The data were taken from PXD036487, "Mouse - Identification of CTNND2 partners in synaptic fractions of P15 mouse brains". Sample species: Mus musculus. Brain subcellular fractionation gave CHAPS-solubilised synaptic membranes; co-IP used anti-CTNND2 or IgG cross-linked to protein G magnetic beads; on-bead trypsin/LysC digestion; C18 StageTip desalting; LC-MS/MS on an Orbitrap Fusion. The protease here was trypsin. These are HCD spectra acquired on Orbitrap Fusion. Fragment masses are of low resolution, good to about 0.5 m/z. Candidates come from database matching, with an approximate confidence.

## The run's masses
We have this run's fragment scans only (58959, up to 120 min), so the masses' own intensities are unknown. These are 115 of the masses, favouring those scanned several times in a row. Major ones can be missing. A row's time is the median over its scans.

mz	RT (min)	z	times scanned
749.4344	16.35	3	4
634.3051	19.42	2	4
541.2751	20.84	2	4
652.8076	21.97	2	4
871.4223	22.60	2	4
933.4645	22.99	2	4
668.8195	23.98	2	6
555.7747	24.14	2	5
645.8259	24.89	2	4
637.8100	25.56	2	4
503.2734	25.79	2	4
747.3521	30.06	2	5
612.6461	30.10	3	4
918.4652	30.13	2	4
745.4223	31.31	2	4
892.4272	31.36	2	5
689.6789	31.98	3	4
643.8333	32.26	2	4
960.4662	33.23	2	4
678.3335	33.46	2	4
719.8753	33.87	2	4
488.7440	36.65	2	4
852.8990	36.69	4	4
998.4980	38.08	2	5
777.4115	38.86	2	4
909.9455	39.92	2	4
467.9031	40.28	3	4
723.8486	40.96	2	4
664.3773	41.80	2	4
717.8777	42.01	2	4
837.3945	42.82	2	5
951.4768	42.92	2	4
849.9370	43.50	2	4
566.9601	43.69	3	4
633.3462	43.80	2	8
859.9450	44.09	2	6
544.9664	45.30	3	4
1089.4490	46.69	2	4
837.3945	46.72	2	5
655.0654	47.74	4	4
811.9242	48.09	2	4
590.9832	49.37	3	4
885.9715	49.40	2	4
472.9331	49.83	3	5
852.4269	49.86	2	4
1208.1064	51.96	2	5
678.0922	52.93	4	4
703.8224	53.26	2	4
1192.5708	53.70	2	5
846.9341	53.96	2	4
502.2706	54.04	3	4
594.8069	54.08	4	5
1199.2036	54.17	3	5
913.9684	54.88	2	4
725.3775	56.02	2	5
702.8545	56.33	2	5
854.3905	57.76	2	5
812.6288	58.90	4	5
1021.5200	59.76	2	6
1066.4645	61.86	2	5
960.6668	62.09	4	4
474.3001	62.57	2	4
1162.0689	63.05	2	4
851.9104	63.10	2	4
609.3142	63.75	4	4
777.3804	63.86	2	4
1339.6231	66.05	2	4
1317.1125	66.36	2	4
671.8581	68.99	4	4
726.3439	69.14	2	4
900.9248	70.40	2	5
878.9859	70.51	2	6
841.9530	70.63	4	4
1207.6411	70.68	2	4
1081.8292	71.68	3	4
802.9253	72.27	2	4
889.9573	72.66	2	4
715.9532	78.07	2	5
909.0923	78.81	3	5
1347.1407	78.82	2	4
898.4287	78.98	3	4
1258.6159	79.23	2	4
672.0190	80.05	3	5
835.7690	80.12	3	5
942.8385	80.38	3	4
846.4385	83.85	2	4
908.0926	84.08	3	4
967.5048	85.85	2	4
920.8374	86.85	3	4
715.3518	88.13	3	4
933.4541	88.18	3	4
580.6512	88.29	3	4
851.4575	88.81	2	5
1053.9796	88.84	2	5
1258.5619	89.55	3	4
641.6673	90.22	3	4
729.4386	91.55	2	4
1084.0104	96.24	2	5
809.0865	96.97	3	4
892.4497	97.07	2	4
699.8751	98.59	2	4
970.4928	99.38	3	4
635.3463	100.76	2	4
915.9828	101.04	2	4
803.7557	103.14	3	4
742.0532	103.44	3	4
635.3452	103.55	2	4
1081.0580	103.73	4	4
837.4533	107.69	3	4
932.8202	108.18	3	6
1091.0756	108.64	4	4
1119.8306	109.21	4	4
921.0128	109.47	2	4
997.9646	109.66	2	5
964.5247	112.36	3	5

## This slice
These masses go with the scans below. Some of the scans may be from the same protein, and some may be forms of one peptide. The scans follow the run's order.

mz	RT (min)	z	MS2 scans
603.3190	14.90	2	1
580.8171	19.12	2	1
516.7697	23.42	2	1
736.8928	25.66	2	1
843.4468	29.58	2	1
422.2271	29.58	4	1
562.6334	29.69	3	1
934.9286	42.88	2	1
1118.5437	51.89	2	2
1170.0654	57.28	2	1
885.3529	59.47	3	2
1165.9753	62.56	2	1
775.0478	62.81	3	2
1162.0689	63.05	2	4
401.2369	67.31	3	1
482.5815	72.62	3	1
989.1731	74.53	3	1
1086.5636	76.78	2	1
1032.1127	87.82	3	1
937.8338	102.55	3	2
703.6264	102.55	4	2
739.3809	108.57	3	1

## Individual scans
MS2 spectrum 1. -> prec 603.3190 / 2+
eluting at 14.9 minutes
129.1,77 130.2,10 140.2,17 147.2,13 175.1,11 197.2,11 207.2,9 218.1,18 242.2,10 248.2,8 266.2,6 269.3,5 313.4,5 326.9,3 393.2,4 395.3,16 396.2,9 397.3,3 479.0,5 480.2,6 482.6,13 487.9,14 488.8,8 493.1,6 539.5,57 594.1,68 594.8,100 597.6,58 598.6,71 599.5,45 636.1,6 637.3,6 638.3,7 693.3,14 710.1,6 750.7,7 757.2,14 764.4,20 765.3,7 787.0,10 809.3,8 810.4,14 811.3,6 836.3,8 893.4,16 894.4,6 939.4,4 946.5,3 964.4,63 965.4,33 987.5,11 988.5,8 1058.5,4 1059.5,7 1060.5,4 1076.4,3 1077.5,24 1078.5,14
Fragment matches: y1 +K = 147.2; y3 +MD = 393.2; y6 +GSR = 693.3; y7 +A = 764.4; y8 +E = 893.4; y9 +A = 964.4; y9²⁺ = 482.6; y10 +I = 1077.5; y10²⁺ = 539.5; b2 +KI = 242.2; y1-H2O = 129.1; y9-H2O = 946.5; parent-H2O²⁺ = 594.8; y7+i = 765.3; y8+i = 894.4; y9+i = 965.4; y10+i = 1078.5
Peptide: KIAEAGSRMDK
Reliability: 0.99

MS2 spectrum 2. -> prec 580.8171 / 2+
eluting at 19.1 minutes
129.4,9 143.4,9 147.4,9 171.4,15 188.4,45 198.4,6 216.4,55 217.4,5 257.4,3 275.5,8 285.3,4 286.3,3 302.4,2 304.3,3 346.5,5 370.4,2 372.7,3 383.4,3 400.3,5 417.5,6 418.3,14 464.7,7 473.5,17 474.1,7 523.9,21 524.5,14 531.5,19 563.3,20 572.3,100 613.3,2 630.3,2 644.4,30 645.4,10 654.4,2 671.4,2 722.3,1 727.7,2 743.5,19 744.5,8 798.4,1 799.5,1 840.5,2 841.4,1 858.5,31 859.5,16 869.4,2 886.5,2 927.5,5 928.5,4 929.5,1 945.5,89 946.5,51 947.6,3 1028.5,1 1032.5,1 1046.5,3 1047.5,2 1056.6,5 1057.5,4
Fragment matches: y1 +K = 147.4; y3 +AK = 346.5; y4 +A = 417.5; y5 +N = 531.5; y6 +I = 644.4; y7 +V = 743.5; y8 +D = 858.5; y9 +S = 945.5; y9²⁺ = 473.5; y10 +T = 1046.5; y10²⁺ = 523.9; b2 +NT = 216.4; b4 +SD = 418.3; y1-H2O = 129.4; y2-H2O = 257.4; y9-H2O = 927.5; b2-H2O = 198.4; b3-H2O = 285.3; a2 = 188.4; y6+i = 645.4; y8+i = 859.5; y9+i = 946.5; y10+i = 1047.5
Peptide: NTSDVINAAKK
Reliability: 0.99

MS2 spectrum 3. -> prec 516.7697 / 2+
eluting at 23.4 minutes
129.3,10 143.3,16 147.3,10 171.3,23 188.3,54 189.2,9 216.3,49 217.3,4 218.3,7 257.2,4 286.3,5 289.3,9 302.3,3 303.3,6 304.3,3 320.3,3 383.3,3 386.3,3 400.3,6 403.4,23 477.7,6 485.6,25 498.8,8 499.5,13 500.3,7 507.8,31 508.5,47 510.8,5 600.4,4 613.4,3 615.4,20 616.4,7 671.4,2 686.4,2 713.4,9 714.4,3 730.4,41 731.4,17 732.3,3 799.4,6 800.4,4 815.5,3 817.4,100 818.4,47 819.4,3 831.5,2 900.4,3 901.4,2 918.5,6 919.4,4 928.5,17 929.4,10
Against scan 2, this peptide measures about 128.09 Da lighter. Shared peaks include that scan's b2 and y1. Moved by the same mass: scan 2's y3 to 218.3 (y2 here), y4 to 289.3 (y3 here), y5 to 403.4 (y4 here), y7 to 615.4 (y6 here), y8 to 730.4 (y7 here).
Fragment matches: y1 +K = 147.3; y2 +A = 218.3; y3 +A = 289.3; y4 +N = 403.4; y6 +VI = 615.4; y7 +D = 730.4; y8 +S = 817.4; b2 +NT = 216.3; b3 +S = 303.3; b8 = 815.5; y1-H2O = 129.3; y4-NH3 = 386.3; y5-NH3 = 499.5; b3-NH3 = 286.3; b6-NH3 = 613.4; a2 = 188.3; parent-H2O²⁺ = 507.8; y6+i = 616.4; y7+i = 731.4; y8+i = 818.4
Peptide: NTSDVINAAK
Reliability: 0.99

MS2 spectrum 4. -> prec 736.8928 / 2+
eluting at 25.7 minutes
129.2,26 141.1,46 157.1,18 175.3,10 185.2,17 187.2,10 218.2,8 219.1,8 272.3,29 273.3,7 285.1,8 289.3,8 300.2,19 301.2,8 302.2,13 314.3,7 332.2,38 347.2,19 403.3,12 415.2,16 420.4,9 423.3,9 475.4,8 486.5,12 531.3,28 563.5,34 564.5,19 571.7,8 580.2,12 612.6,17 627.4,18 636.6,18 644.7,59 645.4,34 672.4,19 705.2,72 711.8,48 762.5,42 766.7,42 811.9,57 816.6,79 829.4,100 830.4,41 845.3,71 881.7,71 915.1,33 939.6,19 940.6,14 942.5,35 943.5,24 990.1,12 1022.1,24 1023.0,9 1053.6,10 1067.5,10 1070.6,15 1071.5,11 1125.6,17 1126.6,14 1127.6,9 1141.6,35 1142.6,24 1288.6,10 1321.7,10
Fragment matches: y2 +AK = 218.2; y4 +EK = 475.4; y7 +PQE = 829.4; y7²⁺ = 415.2; y8 +L = 942.5; y9 +Q = 1070.6; y10 +A = 1141.6; y11 +M(+15.99) = 1288.6; y11²⁺ = 644.7; b2 +AI = 185.2; b3 +M(+15.99) = 332.2; b4 +A = 403.3; b5 +Q = 531.3; y1-H2O = 129.2; b3-H2O = 314.3; b6-NH3 = 627.4; a2 = 157.1; y7+i = 830.4; y8+i = 943.5; y9+i = 1071.5; y10+i = 1142.6
Peptide: AIM(+15.99)AQLPQEEKAK
Reliability: 0.99

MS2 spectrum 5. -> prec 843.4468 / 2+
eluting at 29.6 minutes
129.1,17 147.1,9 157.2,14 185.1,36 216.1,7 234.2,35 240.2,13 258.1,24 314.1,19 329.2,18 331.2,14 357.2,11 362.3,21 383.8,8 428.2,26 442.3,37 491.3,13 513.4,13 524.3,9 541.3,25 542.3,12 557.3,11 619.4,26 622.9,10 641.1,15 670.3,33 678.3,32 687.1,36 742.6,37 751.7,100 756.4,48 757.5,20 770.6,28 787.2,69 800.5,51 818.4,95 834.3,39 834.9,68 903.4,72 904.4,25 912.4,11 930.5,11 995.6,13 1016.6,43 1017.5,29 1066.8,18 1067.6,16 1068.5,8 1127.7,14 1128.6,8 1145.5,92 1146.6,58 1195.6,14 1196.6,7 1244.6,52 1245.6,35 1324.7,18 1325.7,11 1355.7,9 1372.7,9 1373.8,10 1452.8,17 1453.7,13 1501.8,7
Fragment matches: y1 +K = 147.1; y2 +S = 234.2; y3 +K = 362.3; y4 +E = 491.3; y5 +Q = 619.4; y6 +H = 756.4; y7 +F = 903.4; y8 +I = 1016.6; y9 +E = 1145.5; y10 +V = 1244.6; y10²⁺ = 622.9; y11 +Q = 1372.7; y11²⁺ = 687.1; y12 +E = 1501.8; y12²⁺ = 751.7; y13²⁺ +A = 787.2; b2 +IA = 185.1; b3 +E = 314.1; b4 +Q = 442.3; b5 +V = 541.3; b6 +E = 670.3; b8 +IF = 930.5; b10 +HQ = 1195.6; b11 +E = 1324.7; b12 +K = 1452.8; b13²⁺ +S = 770.6; y1-H2O = 129.1; y2-H2O = 216.1; y9-H2O = 1127.7; y11-NH3 = 1355.7; b5-NH3 = 524.3; b8-H2O = 912.4; a2 = 157.2; a5 = 513.4; parent-H2O²⁺ = 834.3; b5+i = 542.3; y6+i = 757.5; y7+i = 904.4; y8+i = 1017.5; y9+i = 1146.6; b10+i = 1196.6; y10+i = 1245.6; b11+i = 1325.7; y11+i = 1373.8; b12+i = 1453.7
Peptide: IAEQVEIFHQEKSK
Reliability: 0.99

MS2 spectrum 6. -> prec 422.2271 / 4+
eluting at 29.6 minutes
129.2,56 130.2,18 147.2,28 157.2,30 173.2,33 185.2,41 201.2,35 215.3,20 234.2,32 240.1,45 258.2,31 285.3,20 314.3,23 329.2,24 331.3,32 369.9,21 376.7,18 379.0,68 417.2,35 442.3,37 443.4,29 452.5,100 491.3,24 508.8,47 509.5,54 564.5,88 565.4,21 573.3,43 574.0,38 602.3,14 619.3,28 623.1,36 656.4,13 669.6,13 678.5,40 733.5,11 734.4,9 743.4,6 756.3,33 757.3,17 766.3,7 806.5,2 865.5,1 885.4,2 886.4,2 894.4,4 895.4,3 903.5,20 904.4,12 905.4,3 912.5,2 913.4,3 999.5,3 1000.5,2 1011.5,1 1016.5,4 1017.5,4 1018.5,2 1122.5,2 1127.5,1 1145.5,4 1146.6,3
Same neutral mass as scan 5, at another charge and at about the same time. The peaks in common include scan 5's y2, y4, y5, y6, y7, y8, y9 and y10²⁺.
Fragment matches: y1 +K = 147.2; y2 +S = 234.2; y4 +EK = 491.3; y5 +Q = 619.3; y6 +H = 756.3; y6²⁺ = 379.0; y7 +F = 903.5; y7²⁺ = 452.5; y8 +I = 1016.5; y8²⁺ = 508.8; y9 +E = 1145.5; y9²⁺ = 573.3; y10²⁺ +V = 623.1; b2 +IA = 185.2; b3 +E = 314.3; b4 +Q = 442.3; y1-H2O = 129.2; y5-NH3 = 602.3; y7-H2O = 885.4; y8-NH3 = 999.5; b8-NH3 = 913.4; a2 = 157.2; y6+i = 757.3; y7+i = 904.4; y8-NH3+i = 1000.5; y9+i = 1146.6
Peptide: IAEQVEIFHQEKSK
Reliability: 0.99

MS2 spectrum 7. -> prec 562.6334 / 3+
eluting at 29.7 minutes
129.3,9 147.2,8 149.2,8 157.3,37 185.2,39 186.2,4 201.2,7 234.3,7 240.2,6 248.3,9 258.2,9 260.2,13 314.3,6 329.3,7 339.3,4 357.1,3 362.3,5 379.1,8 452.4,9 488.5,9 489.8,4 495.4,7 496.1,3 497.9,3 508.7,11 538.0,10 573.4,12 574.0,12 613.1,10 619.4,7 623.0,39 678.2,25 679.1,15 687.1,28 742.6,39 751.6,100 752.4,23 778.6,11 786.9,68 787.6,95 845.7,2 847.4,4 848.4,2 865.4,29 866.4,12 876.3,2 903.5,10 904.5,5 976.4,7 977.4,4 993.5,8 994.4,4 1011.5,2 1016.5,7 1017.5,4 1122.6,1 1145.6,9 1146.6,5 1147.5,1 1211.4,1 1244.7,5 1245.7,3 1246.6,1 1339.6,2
Same neutral mass as scan 5, at another charge and at about the same time. Recurring here: scan 5's y7, y8, y9, y10, y10²⁺, y11²⁺, y12²⁺ and y13²⁺.
Fragment matches: y1 +K = 147.2; y2 +S = 234.3; y3 +K = 362.3; y5 +QE = 619.4; y7 +FH = 903.5; y7²⁺ = 452.4; y8 +I = 1016.5; y8²⁺ = 508.7; y9 +E = 1145.6; y9²⁺ = 573.4; y10 +V = 1244.7; y10²⁺ = 623.0; y11²⁺ +Q = 687.1; y12²⁺ +E = 751.6; y13²⁺ +A = 786.9; b2 +IA = 185.2; b3 +E = 314.3; y12-H2O²⁺ = 742.6; a2 = 157.3; y11-H2O²⁺ or y11-NH3²⁺ = 678.2; y7+i = 904.5; y8+i = 1017.5; y9+i = 1146.6; y10+i = 1245.7
Peptide: IAEQVEIFHQEKSK
Reliability: 0.99

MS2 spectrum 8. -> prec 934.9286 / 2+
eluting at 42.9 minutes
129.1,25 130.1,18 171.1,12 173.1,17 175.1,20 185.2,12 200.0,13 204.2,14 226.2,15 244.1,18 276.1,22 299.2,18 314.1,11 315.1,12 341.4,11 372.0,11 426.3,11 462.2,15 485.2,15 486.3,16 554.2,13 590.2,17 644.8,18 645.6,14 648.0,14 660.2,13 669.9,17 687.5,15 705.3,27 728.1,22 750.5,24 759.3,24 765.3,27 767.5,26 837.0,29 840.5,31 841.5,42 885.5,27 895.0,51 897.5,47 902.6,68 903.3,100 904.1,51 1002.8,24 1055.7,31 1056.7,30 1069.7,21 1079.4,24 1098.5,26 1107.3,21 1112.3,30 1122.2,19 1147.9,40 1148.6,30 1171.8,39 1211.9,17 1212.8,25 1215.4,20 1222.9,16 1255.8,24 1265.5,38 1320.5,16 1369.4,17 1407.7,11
Fragment matches: y2 +EK = 276.1; y3 +W = 462.2; y4 +Q = 590.2; y5 +D = 705.3; y8 +VFK = 1079.4; y14²⁺ = 885.5; b2 +VA = 171.1; b3 +Q = 299.2; b12 = 1407.7; y1-H2O = 129.1
Peptide: VAQDNM(+15.99)DVFKDQWEK
Reliability: 0.99

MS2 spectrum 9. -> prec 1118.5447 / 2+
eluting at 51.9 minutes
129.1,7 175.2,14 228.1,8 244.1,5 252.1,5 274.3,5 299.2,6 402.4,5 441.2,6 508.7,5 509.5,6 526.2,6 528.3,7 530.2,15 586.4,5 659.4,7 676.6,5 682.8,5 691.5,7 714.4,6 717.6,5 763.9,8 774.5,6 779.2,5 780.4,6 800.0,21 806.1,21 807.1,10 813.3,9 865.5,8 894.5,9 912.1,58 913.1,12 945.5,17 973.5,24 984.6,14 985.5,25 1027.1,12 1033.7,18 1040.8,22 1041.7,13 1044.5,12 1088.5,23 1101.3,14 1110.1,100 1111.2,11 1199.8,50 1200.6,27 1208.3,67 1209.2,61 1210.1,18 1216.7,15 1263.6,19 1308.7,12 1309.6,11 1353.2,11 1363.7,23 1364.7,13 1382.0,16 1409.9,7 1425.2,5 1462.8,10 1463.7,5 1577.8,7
Fragment matches: y1 +R = 175.2; y2 +V = 274.3; y3 +Q = 402.4; y4 +K = 530.2; y5 +E = 659.4; y7 +QW = 973.5; y8 +D = 1088.5; y9 +K = 1216.7; y10 +F = 1363.7; y11 +V = 1462.8; y14²⁺ +NMD = 912.1; y16²⁺ +QD = 1033.7; b3 +VAQ = 299.2; b5 +DN = 528.3; b7 +MD = 774.5; b11 = 1263.6; y10+i = 1364.7; y11+i = 1463.7
Peptide: VAQDNMDVFKDQWEKQVR
Reliability: 0.99

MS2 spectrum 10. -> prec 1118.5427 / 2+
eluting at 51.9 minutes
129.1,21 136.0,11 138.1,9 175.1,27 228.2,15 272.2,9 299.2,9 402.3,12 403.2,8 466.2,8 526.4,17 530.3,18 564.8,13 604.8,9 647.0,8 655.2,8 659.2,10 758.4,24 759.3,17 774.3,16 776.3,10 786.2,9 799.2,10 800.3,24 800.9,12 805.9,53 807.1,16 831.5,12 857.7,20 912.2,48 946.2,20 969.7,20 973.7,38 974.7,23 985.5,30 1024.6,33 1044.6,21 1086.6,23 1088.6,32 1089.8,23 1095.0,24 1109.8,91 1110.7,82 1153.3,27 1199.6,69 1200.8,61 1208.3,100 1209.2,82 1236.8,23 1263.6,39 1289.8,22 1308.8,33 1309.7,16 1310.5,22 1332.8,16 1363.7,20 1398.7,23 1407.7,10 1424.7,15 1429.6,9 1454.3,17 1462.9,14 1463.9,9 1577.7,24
Same precursor as scan 9 and at about the same time. The peaks in common include that scan's y1, y3, y4, y7, y8, y10, y11 and y14²⁺.
Fragment matches: y1 +R = 175.1; y3 +QV = 402.3; y4 +K = 530.3; y7 +QWE = 973.7; y8 +D = 1088.6; y10 +FK = 1363.7; y11 +V = 1462.9; y14²⁺ +NMD = 912.2; y15²⁺ +D = 969.7; b3 +VAQ = 299.2; b6 +DNM = 659.2; b7 +D = 774.3; b11 = 1263.6; b13 +QW = 1577.7; y16-H2O²⁺ = 1024.6; parent-H2O²⁺ = 1109.8; y7+i = 974.7; y8+i = 1089.8; y11+i = 1463.9
Peptide: VAQDNMDVFKDQWEKQVR
Reliability: 0.99

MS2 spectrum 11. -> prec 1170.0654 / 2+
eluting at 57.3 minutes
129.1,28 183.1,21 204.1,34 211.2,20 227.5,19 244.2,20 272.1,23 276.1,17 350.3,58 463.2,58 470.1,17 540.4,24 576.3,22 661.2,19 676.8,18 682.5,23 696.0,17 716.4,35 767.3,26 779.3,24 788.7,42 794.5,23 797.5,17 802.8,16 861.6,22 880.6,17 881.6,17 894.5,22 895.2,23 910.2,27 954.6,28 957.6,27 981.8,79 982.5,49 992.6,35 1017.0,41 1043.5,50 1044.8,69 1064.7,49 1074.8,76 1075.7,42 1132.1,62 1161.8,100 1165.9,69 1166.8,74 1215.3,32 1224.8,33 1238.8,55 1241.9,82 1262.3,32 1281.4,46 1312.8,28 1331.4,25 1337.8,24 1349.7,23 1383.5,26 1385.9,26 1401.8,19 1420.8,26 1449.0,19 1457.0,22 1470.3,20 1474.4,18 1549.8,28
Fragment matches: y2 +EK = 276.1; y4 +YT = 540.4; y7 +AGV = 767.3; b3 +VIH = 350.3; b4 +I = 463.2; b5 +I = 576.3; b10 = 1166.8; y1-H2O = 129.1
Peptide: VIHIINAEM(+15.99)ENYEAGVYTEK
Reliability: 0.90

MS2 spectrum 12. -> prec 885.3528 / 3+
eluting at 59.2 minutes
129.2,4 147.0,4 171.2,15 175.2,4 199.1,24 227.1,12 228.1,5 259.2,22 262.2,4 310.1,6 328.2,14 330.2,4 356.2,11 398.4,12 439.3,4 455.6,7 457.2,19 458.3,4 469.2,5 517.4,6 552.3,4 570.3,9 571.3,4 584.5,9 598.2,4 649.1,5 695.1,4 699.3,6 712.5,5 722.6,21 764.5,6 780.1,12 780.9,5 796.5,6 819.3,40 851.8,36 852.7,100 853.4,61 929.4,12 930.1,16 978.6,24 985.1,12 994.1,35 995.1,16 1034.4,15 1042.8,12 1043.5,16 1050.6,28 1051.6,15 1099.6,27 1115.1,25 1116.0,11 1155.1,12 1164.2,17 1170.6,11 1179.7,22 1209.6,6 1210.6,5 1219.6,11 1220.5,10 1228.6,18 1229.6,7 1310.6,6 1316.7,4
Fragment matches: y1 +R = 175.2; y2 +S = 262.2; y4 +VR = 517.4; y4²⁺ = 259.2; y6²⁺ +YD = 398.4; y9²⁺ +QED = 584.5; y10²⁺ +E = 649.1; y11²⁺ +F = 722.6; y12²⁺ +D = 780.1; y15²⁺ +DDS(+79.97) = 978.6; y16²⁺ +E = 1042.8; y17²⁺ +L = 1099.6; y18²⁺ +E = 1164.2; y19²⁺ +E = 1228.6; y20³⁺ +P = 851.8; b2 +TP = 199.1; b3 +E = 328.2; b4 +E = 457.2; b5 +L = 570.3; b6 +E = 699.3; b8 +DD = 929.4; y16-H3PO4²⁺ = 994.1; y17-H3PO4²⁺ = 1050.6; y18-H3PO4²⁺ = 1115.1; y18-H2O²⁺ = 1155.1; y19-H3PO4²⁺ = 1179.7; y19-H2O²⁺ = 1219.6; b3-H2O = 310.1; b5-H2O = 552.3; a2 = 171.2; y19³⁺ or y20-H3PO4³⁺ = 819.3; parent-H3PO4³⁺ = 852.7; b4+i = 458.3; b5+i = 571.3
Peptide: TPEELEDDS(+79.97)DFEQEDYDVRSR
Reliability: 0.90

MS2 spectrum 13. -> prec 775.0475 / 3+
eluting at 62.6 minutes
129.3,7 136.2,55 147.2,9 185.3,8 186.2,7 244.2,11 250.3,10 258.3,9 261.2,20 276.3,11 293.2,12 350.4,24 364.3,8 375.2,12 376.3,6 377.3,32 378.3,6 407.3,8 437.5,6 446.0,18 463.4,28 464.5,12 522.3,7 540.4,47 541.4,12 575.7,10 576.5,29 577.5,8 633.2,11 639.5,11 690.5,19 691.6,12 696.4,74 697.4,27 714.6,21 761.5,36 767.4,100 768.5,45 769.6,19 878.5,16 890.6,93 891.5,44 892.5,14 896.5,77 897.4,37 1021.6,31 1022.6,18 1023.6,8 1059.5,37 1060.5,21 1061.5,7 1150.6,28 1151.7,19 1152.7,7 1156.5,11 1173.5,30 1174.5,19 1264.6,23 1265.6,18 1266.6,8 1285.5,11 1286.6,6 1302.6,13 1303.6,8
Compared with scan 11, this peptide measures about 16.00 Da lighter. Recurring here: that scan's b3, b4, b5, y2, y4 and y7. Shifted by that mass: scan 11's b10 to 1150.6.
Fragment matches: y1 +K = 147.2; y2 +E = 276.3; y3 +T = 377.3; y4 +Y = 540.4; y5 +V = 639.5; y6 +G = 696.4; y7 +A = 767.4; y8 +E = 896.5; y9 +Y = 1059.5; y10 +N = 1173.5; y11 +E = 1302.6; b3 +VIH = 350.4; b4 +I = 463.4; b5 +I = 576.5; b6 +N = 690.5; b7 +A = 761.5; b8 +E = 890.6; b8²⁺ = 446.0; b9 +M = 1021.6; b10 +E = 1150.6; b11 +N = 1264.6; b11²⁺ = 633.2; b12²⁺ +Y = 714.6; y2-H2O = 258.3; y4-H2O = 522.3; y8-H2O = 878.5; y10-NH3 = 1156.5; a2 = 185.3; imm(Y) = 136.2; y3+i = 378.3; y4+i = 541.4; b5+i = 577.5; y6+i = 697.4; y7+i = 768.5; b8+i = 891.5; y8+i = 897.4; b9+i = 1022.6; y9+i = 1060.5; b10+i = 1151.7; y10+i = 1174.5; b11+i = 1265.6; y11+i = 1303.6
Peptide: VIHIINAEMENYEAGVYTEK
Reliability: 0.99

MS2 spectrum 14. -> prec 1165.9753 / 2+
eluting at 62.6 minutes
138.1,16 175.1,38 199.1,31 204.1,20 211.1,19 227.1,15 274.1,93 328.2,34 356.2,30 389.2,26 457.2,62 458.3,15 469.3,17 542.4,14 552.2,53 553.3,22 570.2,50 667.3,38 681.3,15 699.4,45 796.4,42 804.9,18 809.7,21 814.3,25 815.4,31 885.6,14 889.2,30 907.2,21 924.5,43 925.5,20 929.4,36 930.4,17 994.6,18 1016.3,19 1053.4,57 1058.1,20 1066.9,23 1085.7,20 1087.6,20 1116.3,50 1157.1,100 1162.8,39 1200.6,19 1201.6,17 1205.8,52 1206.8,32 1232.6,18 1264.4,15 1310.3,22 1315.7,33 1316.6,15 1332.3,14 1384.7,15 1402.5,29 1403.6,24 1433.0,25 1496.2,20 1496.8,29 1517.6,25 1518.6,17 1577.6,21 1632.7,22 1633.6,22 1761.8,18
Relative to scan 12, this peptide measures about 323.10 Da lighter. Recurring here: that scan's b2, b3, b4, b5, b6, b8 and y1. Moved by the same mass, divided by the ion's charge: that scan's y19²⁺ to 1066.9 (y17²⁺ here).
Fragment matches: y1 +R = 175.1; y2 +V = 274.1; y3 +D = 389.2; y5 +DY = 667.3; y6 +E = 796.4; y7 +Q = 924.5; y8 +E = 1053.4; y9 +F = 1200.6; y10 +D = 1315.7; y11 +S = 1402.5; y12 +D = 1517.6; y13 +D = 1632.7; y17²⁺ = 1066.9; b2 +TP = 199.1; b3 +E = 328.2; b4 +E = 457.2; b5 +L = 570.2; b6 +E = 699.4; b7 +D = 814.3; b8 +D = 929.4; b9 +S = 1016.3; y17-H2O²⁺ = 1058.1; b6-H2O = 681.3; a5 = 542.4; y4 or b5-H2O = 552.2; y14 or b15-H2O = 1761.8; parent-H2O²⁺ = 1157.1; b4+i = 458.3; y7+i = 925.5; b8+i = 930.4; y9+i = 1201.6; y10+i = 1316.6; y11+i = 1403.6; y13+i = 1633.6
Peptide: TPEELEDDSDFEQEDYDVR
Reliability: 0.99

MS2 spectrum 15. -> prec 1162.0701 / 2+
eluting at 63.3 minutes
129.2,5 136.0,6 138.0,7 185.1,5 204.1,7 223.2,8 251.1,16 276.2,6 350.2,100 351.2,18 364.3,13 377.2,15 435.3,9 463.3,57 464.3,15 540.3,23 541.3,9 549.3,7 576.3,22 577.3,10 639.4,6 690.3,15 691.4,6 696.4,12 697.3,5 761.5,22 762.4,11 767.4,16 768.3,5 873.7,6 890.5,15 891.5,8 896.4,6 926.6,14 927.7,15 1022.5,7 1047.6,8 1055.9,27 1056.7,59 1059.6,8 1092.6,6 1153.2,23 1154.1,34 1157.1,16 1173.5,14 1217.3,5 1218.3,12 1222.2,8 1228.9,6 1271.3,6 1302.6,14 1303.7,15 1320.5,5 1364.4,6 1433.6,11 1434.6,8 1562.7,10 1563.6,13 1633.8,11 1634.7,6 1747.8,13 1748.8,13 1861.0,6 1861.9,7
Same neutral mass as scan 13, in a different charge state. The peaks in common include that scan's y4, y5, y6, y7, y8, y9, y10 and y11.
Fragment matches: y2 +EK = 276.2; y3 +T = 377.2; y4 +Y = 540.3; y5 +V = 639.4; y6 +G = 696.4; y7 +A = 767.4; y8 +E = 896.4; y9 +Y = 1059.6; y10 +N = 1173.5; y11 +E = 1302.6; y12 +M = 1433.6; y13 +E = 1562.7; y14 +A = 1633.8; y15 +N = 1747.8; y16 +I = 1861.0; y18²⁺ +HI = 1055.9; b3 +VIH = 350.2; b4 +I = 463.3; b5 +I = 576.3; b6 +N = 690.3; b7 +A = 761.5; b8 +E = 890.5; y1-H2O = 129.2; b8-NH3 = 873.7; a2 = 185.1; a4 = 435.3; parent-H2O²⁺ = 1153.2; imm(Y) = 136.0; b3+i = 351.2; b4+i = 464.3; y4+i = 541.3; b5+i = 577.3; b6+i = 691.4; y6+i = 697.3; b7+i = 762.4; y7+i = 768.3; b8+i = 891.5; y12+i = 1434.6; y14+i = 1634.7; y15+i = 1748.8; y16+i = 1861.9
Peptide: VIHIINAEMENYEAGVYTEK
Reliability: 0.99

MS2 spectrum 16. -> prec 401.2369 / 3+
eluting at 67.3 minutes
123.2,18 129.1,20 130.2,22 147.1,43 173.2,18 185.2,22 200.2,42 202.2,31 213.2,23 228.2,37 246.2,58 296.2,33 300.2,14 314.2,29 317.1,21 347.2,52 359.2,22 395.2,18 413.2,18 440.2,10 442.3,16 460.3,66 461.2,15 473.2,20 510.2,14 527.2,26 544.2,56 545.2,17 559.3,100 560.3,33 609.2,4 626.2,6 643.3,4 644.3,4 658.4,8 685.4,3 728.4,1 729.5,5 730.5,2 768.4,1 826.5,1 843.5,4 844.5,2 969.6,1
Fragment matches: y1 +K = 147.1; y2 +V = 246.2; y3 +T = 347.2; y4 +L = 460.3; y5 +V = 559.3; y6 +V = 658.4; y7 +A = 729.5; y8 +N = 843.5; b3 +NLM = 359.2; b4 +N = 473.2; b6 +AV = 643.3; y1-H2O = 129.1; y4-H2O = 442.3; y8-H2O²⁺ = 413.2; b5-NH3 = 527.2; b6-NH3 = 626.2; a2 = 200.2; b2 or y2-H2O = 228.2; b5 or y10²⁺ = 544.2; parent-H2O³⁺ = 395.2; y4+i = 461.2; y5+i = 560.3; y7+i = 730.5; y8+i = 844.5
Peptide: NLMNAVVLTVK
Reliability: 0.99

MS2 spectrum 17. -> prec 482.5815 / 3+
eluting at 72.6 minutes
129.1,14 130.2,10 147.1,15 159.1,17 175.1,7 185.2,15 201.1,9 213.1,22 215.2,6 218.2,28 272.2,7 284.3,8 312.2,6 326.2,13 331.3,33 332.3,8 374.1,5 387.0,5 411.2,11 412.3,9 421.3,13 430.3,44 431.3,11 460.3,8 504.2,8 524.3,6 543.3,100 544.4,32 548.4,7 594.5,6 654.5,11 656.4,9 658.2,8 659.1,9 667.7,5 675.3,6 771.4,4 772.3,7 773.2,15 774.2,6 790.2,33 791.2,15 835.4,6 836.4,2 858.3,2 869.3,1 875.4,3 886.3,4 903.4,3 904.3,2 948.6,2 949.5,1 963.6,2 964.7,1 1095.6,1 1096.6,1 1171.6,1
Fragment matches: y1 +K = 147.1; y2 +A = 218.2; y3 +L = 331.3; y4 +V = 430.3; y5 +I = 543.3; y5²⁺ = 272.2; y6 +I = 656.4; y7 +D = 771.4; b4 = 504.2; b6 +GN = 675.3; b7 +D = 790.2; b8 +I = 903.4; y1-H2O = 129.1; y2-NH3 = 201.1; b6-NH3 = 658.2; b7-H2O = 772.3; b7-NH3 = 773.2; b8-NH3 = 886.3; imm(W) = 159.1; y4+i = 431.3; y5+i = 544.4; b7-NH3+i = 774.2; b7+i = 791.2; b8+i = 904.3
Peptide: WDDSGNDIIVLAK
Reliability: 0.99

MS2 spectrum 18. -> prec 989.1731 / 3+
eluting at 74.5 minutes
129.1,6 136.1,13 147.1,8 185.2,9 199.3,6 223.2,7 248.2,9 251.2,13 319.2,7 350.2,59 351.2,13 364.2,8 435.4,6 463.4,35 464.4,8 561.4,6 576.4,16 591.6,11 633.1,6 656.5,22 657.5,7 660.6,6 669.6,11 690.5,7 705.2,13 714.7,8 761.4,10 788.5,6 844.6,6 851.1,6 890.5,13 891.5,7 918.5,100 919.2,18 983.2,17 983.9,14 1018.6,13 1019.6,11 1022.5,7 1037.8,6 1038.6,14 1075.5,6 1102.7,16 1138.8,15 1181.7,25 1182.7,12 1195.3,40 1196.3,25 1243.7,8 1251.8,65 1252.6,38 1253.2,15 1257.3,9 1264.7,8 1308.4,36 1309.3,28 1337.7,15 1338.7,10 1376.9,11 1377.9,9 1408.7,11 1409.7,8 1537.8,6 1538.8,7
Fragment matches: y1 +K = 147.1; y2 +T = 248.2; y3 +A = 319.2; y5 +LE = 561.4; y6 +V = 660.6; y7 +K = 788.5; y9 +TE = 1018.6; y10 +Y = 1181.7; y10²⁺ = 591.6; y12 +GV = 1337.7; y12²⁺ = 669.6; y13 +A = 1408.7; y13²⁺ = 705.2; y14 +E = 1537.8; y15²⁺ +Y = 851.1; y19²⁺ = 1102.7; y21²⁺ +NA = 1195.3; y22²⁺ +I = 1251.8; y23²⁺ +I = 1308.4; y24²⁺ +H = 1376.9; y24³⁺ = 918.5; b3 +VIH = 350.2; b4 +I = 463.4; b5 +I = 576.4; b6 +N = 690.5; b7 +A = 761.4; b8 +E = 890.5; b11 +MEN = 1264.7; b11²⁺ = 633.1; b12²⁺ +Y = 714.7; y1-H2O = 129.1; b13-H2O = 1538.8; a2 = 185.2; a4 = 435.4; parent-H2O³⁺ = 983.2; imm(Y) = 136.1; b3+i = 351.2; b4+i = 464.4; b8+i = 891.5; y10+i = 1182.7; y12+i = 1338.7
Peptide: VIHIINAEMENYEAGVYTEKVLEATK picked at isotope +1
Reliability: 0.98

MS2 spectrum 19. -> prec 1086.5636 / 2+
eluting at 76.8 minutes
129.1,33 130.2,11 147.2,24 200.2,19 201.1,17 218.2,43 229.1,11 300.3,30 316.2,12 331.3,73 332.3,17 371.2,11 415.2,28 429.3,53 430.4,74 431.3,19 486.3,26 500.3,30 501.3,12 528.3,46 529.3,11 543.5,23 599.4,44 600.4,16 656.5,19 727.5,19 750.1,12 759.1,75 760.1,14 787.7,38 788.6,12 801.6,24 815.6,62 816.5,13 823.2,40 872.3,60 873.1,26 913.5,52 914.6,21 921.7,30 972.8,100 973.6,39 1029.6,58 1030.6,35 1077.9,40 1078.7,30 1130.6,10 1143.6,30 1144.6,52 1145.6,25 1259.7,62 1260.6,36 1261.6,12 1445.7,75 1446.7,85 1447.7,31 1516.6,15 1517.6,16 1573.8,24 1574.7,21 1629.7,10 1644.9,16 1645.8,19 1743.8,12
Compared with scan 17, this peptide measures about 726.39 Da heavier. Shared peaks include that scan's y1, y2, y3, y4, y5 and y6. Moved by the same mass: scan 17's b7 to 1516.6 (b14 here), b8 to 1629.7 (b15 here).
Fragment matches: y1 +K = 147.2; y2 +A = 218.2; y3 +L = 331.3; y4 +V = 430.4; y5 +I = 543.5; y6 +I = 656.5; y10 = 1029.6; y11 +D = 1144.6; y12 +D = 1259.7; y13 +W = 1445.7; y14 +K = 1573.8; y14²⁺ = 787.7; y15 +A = 1644.9; y15²⁺ = 823.2; y18²⁺ +AEV = 972.8; b2 +LD = 229.1; b3 +A = 300.3; b4 +E = 429.3; b5 +V = 528.3; b6 +A = 599.4; b7 +K = 727.5; b8 +W = 913.5; b10 +DD = 1143.6; b14 = 1516.6; b14²⁺ = 759.1; b15 +I = 1629.7; b15²⁺ = 815.6; b17²⁺ +IV = 921.7; y1-H2O = 129.1; y2-H2O = 200.2; a5 = 500.3; b16²⁺ or y16²⁺ = 872.3; parent-H2O²⁺ = 1077.9; y4+i = 431.3; b5+i = 529.3; b6+i = 600.4; b8+i = 914.6; y10+i = 1030.6; y11+i = 1145.6; y12+i = 1260.6; b14+i = 1517.6; y14+i = 1574.7; y15+i = 1645.8
Peptide: LDAEVAKWDDSGNDIIVLAK
Reliability: 0.99

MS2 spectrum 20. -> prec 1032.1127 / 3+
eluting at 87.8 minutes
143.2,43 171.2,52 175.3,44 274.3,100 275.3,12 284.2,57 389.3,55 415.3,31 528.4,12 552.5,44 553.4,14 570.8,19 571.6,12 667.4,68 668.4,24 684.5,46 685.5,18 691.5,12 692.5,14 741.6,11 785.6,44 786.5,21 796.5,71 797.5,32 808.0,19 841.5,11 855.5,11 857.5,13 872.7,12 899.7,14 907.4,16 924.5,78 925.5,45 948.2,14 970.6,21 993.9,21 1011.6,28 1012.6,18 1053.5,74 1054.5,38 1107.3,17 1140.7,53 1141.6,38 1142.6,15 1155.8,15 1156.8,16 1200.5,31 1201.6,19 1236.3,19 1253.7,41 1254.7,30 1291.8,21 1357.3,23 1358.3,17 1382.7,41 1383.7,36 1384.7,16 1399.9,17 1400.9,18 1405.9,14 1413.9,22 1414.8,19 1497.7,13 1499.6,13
Relative to scan 14, the neutral mass is about 763.38 Da heavier. Shared peaks include that scan's y1, y2, y3, y5, y6, y7, y8 and y9.
Fragment matches: y1 +R = 175.3; y2 +V = 274.3; y3 +D = 389.3; y4 +Y = 552.5; y5 +D = 667.4; y6 +E = 796.5; y7 +Q = 924.5; y8 +E = 1053.5; y9 +F = 1200.5; y17²⁺ = 1107.3; y18²⁺ +P = 1155.8; b2 +AV = 171.2; b3 +L = 284.2; b4 +M = 415.3; b5 +I = 528.4; b6 +R = 684.5; b7 +T = 785.6; b9 +PE = 1011.6; b10 +E = 1140.7; b10²⁺ = 570.8; b11 +L = 1253.7; b12 +E = 1382.7; b13 +D = 1497.7; b16²⁺ +DS(+79.97)D = 948.2; y7-NH3 = 907.4; y12-H3PO4 = 1499.6; y13-H3PO4²⁺ = 808.0; y14-H3PO4²⁺ = 872.7; y21-H3PO4²⁺ = 1291.8; y22-H3PO4²⁺ = 1357.3; y23-H3PO4²⁺ = 1413.9; b15-H3PO4²⁺ = 841.5; a2 = 143.2; y4+i = 553.4; y5+i = 668.4; b6+i = 685.5; b7+i = 786.5; y6+i = 797.5; y7+i = 925.5; b9+i = 1012.6; y8+i = 1054.5; b10+i = 1141.6; y9+i = 1201.6; b11+i = 1254.7; b12+i = 1383.7
Peptide: AVLMIRTPEELEDDS(+79.97)DFEQEDYDVR
Reliability: 0.95

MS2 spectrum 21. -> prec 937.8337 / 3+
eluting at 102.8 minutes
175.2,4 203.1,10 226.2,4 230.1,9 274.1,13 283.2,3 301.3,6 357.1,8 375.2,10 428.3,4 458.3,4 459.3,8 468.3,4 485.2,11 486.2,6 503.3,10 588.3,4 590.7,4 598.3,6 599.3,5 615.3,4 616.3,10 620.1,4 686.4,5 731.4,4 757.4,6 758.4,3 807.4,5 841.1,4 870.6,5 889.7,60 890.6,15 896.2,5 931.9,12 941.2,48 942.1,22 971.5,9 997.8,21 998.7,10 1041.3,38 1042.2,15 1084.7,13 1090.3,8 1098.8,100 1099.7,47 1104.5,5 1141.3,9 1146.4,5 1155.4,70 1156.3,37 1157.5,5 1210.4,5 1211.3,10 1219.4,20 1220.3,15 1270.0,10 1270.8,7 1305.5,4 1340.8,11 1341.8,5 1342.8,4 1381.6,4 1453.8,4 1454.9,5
Fragment matches: y4 = 459.3; y4²⁺ = 230.1; y5 +R = 615.3; y6 +A = 686.4; y7 +A = 757.4; y8 +L = 870.6; y9 +T = 971.5; y10 +L = 1084.7; y14 = 1453.8; y16²⁺ +QV = 841.1; y17²⁺ +P = 889.7; y18²⁺ +C = 941.2; y19²⁺ +L = 997.8; y20²⁺ +S = 1041.3; y21²⁺ +D = 1098.8; y22²⁺ +I = 1155.4; y23²⁺ +Q = 1219.4; y24²⁺ +T = 1270.0; y25²⁺ +A = 1305.5; b2 +MA = 203.1; b3 +A = 274.1; b4 +T = 375.2; b5 +Q = 503.3; b6 +I = 616.3; b7 +D = 731.4; b4-H2O = 357.1; b5-H2O = 485.2; a2 = 175.2; a6 = 588.3; y13 or y26²⁺ = 1340.8; parent-H2O³⁺ = 931.9; y7+i = 758.4
Peptide: MAATQIDSLCPQVINAALTLAARPQSK
Reliability: 0.99

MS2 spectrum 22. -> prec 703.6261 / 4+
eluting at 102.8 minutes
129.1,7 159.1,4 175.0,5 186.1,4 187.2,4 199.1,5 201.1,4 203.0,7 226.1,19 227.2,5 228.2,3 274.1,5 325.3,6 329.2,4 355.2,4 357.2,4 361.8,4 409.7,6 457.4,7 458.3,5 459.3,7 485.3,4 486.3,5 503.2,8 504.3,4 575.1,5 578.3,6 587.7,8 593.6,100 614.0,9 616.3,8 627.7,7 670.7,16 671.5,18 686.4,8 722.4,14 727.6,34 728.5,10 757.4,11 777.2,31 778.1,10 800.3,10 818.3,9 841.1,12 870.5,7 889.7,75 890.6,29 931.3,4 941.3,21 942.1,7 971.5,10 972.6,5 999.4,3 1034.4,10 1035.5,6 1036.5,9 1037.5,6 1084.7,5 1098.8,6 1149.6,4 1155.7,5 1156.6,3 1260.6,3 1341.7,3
Same neutral mass as scan 21, in a different charge state and at about the same time. Shared peaks include scan 21's y6, y7, y8, y9, y10, y16²⁺, y17²⁺ and y18²⁺.
Fragment matches: y4 = 459.3; y6 +AR = 686.4; y7 +A = 757.4; y8 +L = 870.5; y9 +T = 971.5; y10 +L = 1084.7; y11 +A = 1155.7; y11²⁺ = 578.3; y12²⁺ +A = 614.0; y14²⁺ +IN = 727.6; y15²⁺ +V = 777.2; y16²⁺ +Q = 841.1; y17²⁺ +P = 889.7; y17³⁺ = 593.6; y18²⁺ +C = 941.3; b2 +MA = 203.0; b3 +A = 274.1; b5 +TQ = 503.2; b6 +I = 616.3; b8 +DS = 818.3; b9 +L = 931.3; b10 +C = 1034.4; y1-H2O = 129.1; y24-H2O²⁺ = 1260.6; b4-H2O = 357.2; b8-H2O = 800.3; a2 = 175.0; y13²⁺ or b13-H2O²⁺ = 670.7; y9+i = 972.6; b10+i = 1035.5; y11+i = 1156.6
Peptide: MAATQIDSLCPQVINAALTLAARPQSK
Reliability: 0.99

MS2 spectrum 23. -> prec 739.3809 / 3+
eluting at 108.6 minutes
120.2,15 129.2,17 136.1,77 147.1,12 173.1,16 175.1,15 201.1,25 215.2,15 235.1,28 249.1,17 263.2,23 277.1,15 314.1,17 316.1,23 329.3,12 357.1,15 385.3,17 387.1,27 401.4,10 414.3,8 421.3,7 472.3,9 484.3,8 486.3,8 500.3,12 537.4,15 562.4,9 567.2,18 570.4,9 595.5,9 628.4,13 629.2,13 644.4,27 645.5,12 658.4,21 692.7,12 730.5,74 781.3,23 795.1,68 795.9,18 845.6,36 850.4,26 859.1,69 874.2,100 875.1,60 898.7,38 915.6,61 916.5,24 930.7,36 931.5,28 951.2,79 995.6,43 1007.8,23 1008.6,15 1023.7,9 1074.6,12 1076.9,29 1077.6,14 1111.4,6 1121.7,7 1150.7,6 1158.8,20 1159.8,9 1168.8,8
Fragment matches: y1 +R = 175.1; y10²⁺ = 537.4; y12²⁺ +VD = 644.4; y14²⁺ +GD = 730.5; y15²⁺ +E = 795.1; y16²⁺ +Q = 859.1; y17²⁺ +L = 915.6; y18²⁺ +A = 951.2; y19²⁺ +I = 1007.8; b3 +CVI = 316.1; b4 +A = 387.1; b5 +L = 500.3; b6 +Q = 628.4; y8-H2O²⁺ = 421.3
Peptide: CVIALQEGDVDTLDRTAGAIR
Reliability: 0.95

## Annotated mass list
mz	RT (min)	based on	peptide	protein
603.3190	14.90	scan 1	KIAEAGSRMDK	Ctnna2 (or a close relative)
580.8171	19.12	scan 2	NTSDVINAAKK	Ctnna2
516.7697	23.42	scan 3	NTSDVINAAK	Ctnna2
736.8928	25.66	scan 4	AIM(+15.99)AQLPQEEKAK	Ctnna2
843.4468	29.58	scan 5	IAEQVEIFHQEKSK	Ctnna2
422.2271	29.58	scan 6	IAEQVEIFHQEKSK	Ctnna2
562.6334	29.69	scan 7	IAEQVEIFHQEKSK	Ctnna2
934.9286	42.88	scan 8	VAQDNM(+15.99)DVFKDQWEK	Ctnna2
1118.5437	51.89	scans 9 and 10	VAQDNMDVFKDQWEKQVR	Ctnna2
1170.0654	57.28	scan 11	VIHIINAEM(+15.99)ENYEAGVYTEK	Ctnna2
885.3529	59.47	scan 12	TPEELEDDS(+79.97)DFEQEDYDVRSR	Ctnna2
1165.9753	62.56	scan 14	TPEELEDDSDFEQEDYDVR	Ctnna2
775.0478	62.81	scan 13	VIHIINAEMENYEAGVYTEK	Ctnna2
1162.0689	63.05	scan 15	VIHIINAEMENYEAGVYTEK	Ctnna2
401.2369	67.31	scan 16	NLMNAVVLTVK	Ctnna2
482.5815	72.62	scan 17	WDDSGNDIIVLAK	Ctnna2 (or a close relative)
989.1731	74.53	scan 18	VIHIINAEMENYEAGVYTEKVLEATK picked at isotope +1	Ctnna2
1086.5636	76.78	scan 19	LDAEVAKWDDSGNDIIVLAK	Ctnna2
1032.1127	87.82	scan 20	AVLMIRTPEELEDDS(+79.97)DFEQEDYDVR	Ctnna2
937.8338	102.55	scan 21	MAATQIDSLCPQVINAALTLAARPQSK	Ctnna2
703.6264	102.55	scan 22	MAATQIDSLCPQVINAALTLAARPQSK	Ctnna2
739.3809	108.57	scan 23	CVIALQEGDVDTLDRTAGAIR	Ctnna2

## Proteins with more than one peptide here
- Scans 1, 2, 3, 4, 5, 6, 7, 8, 9, 10, 11, 12, 13, 14, 15, 16, 17, 18, 19, 20, 21, 22 and 23: 17 peptides of Catenin alpha-2 (Ctnna2, Q61301). These scans cover residues 450-494, 524-544, 550-575, 626-652, 670-716, 737-757 and 871-881 of its 953 residues. 2 of the peptides could also come from a close relative.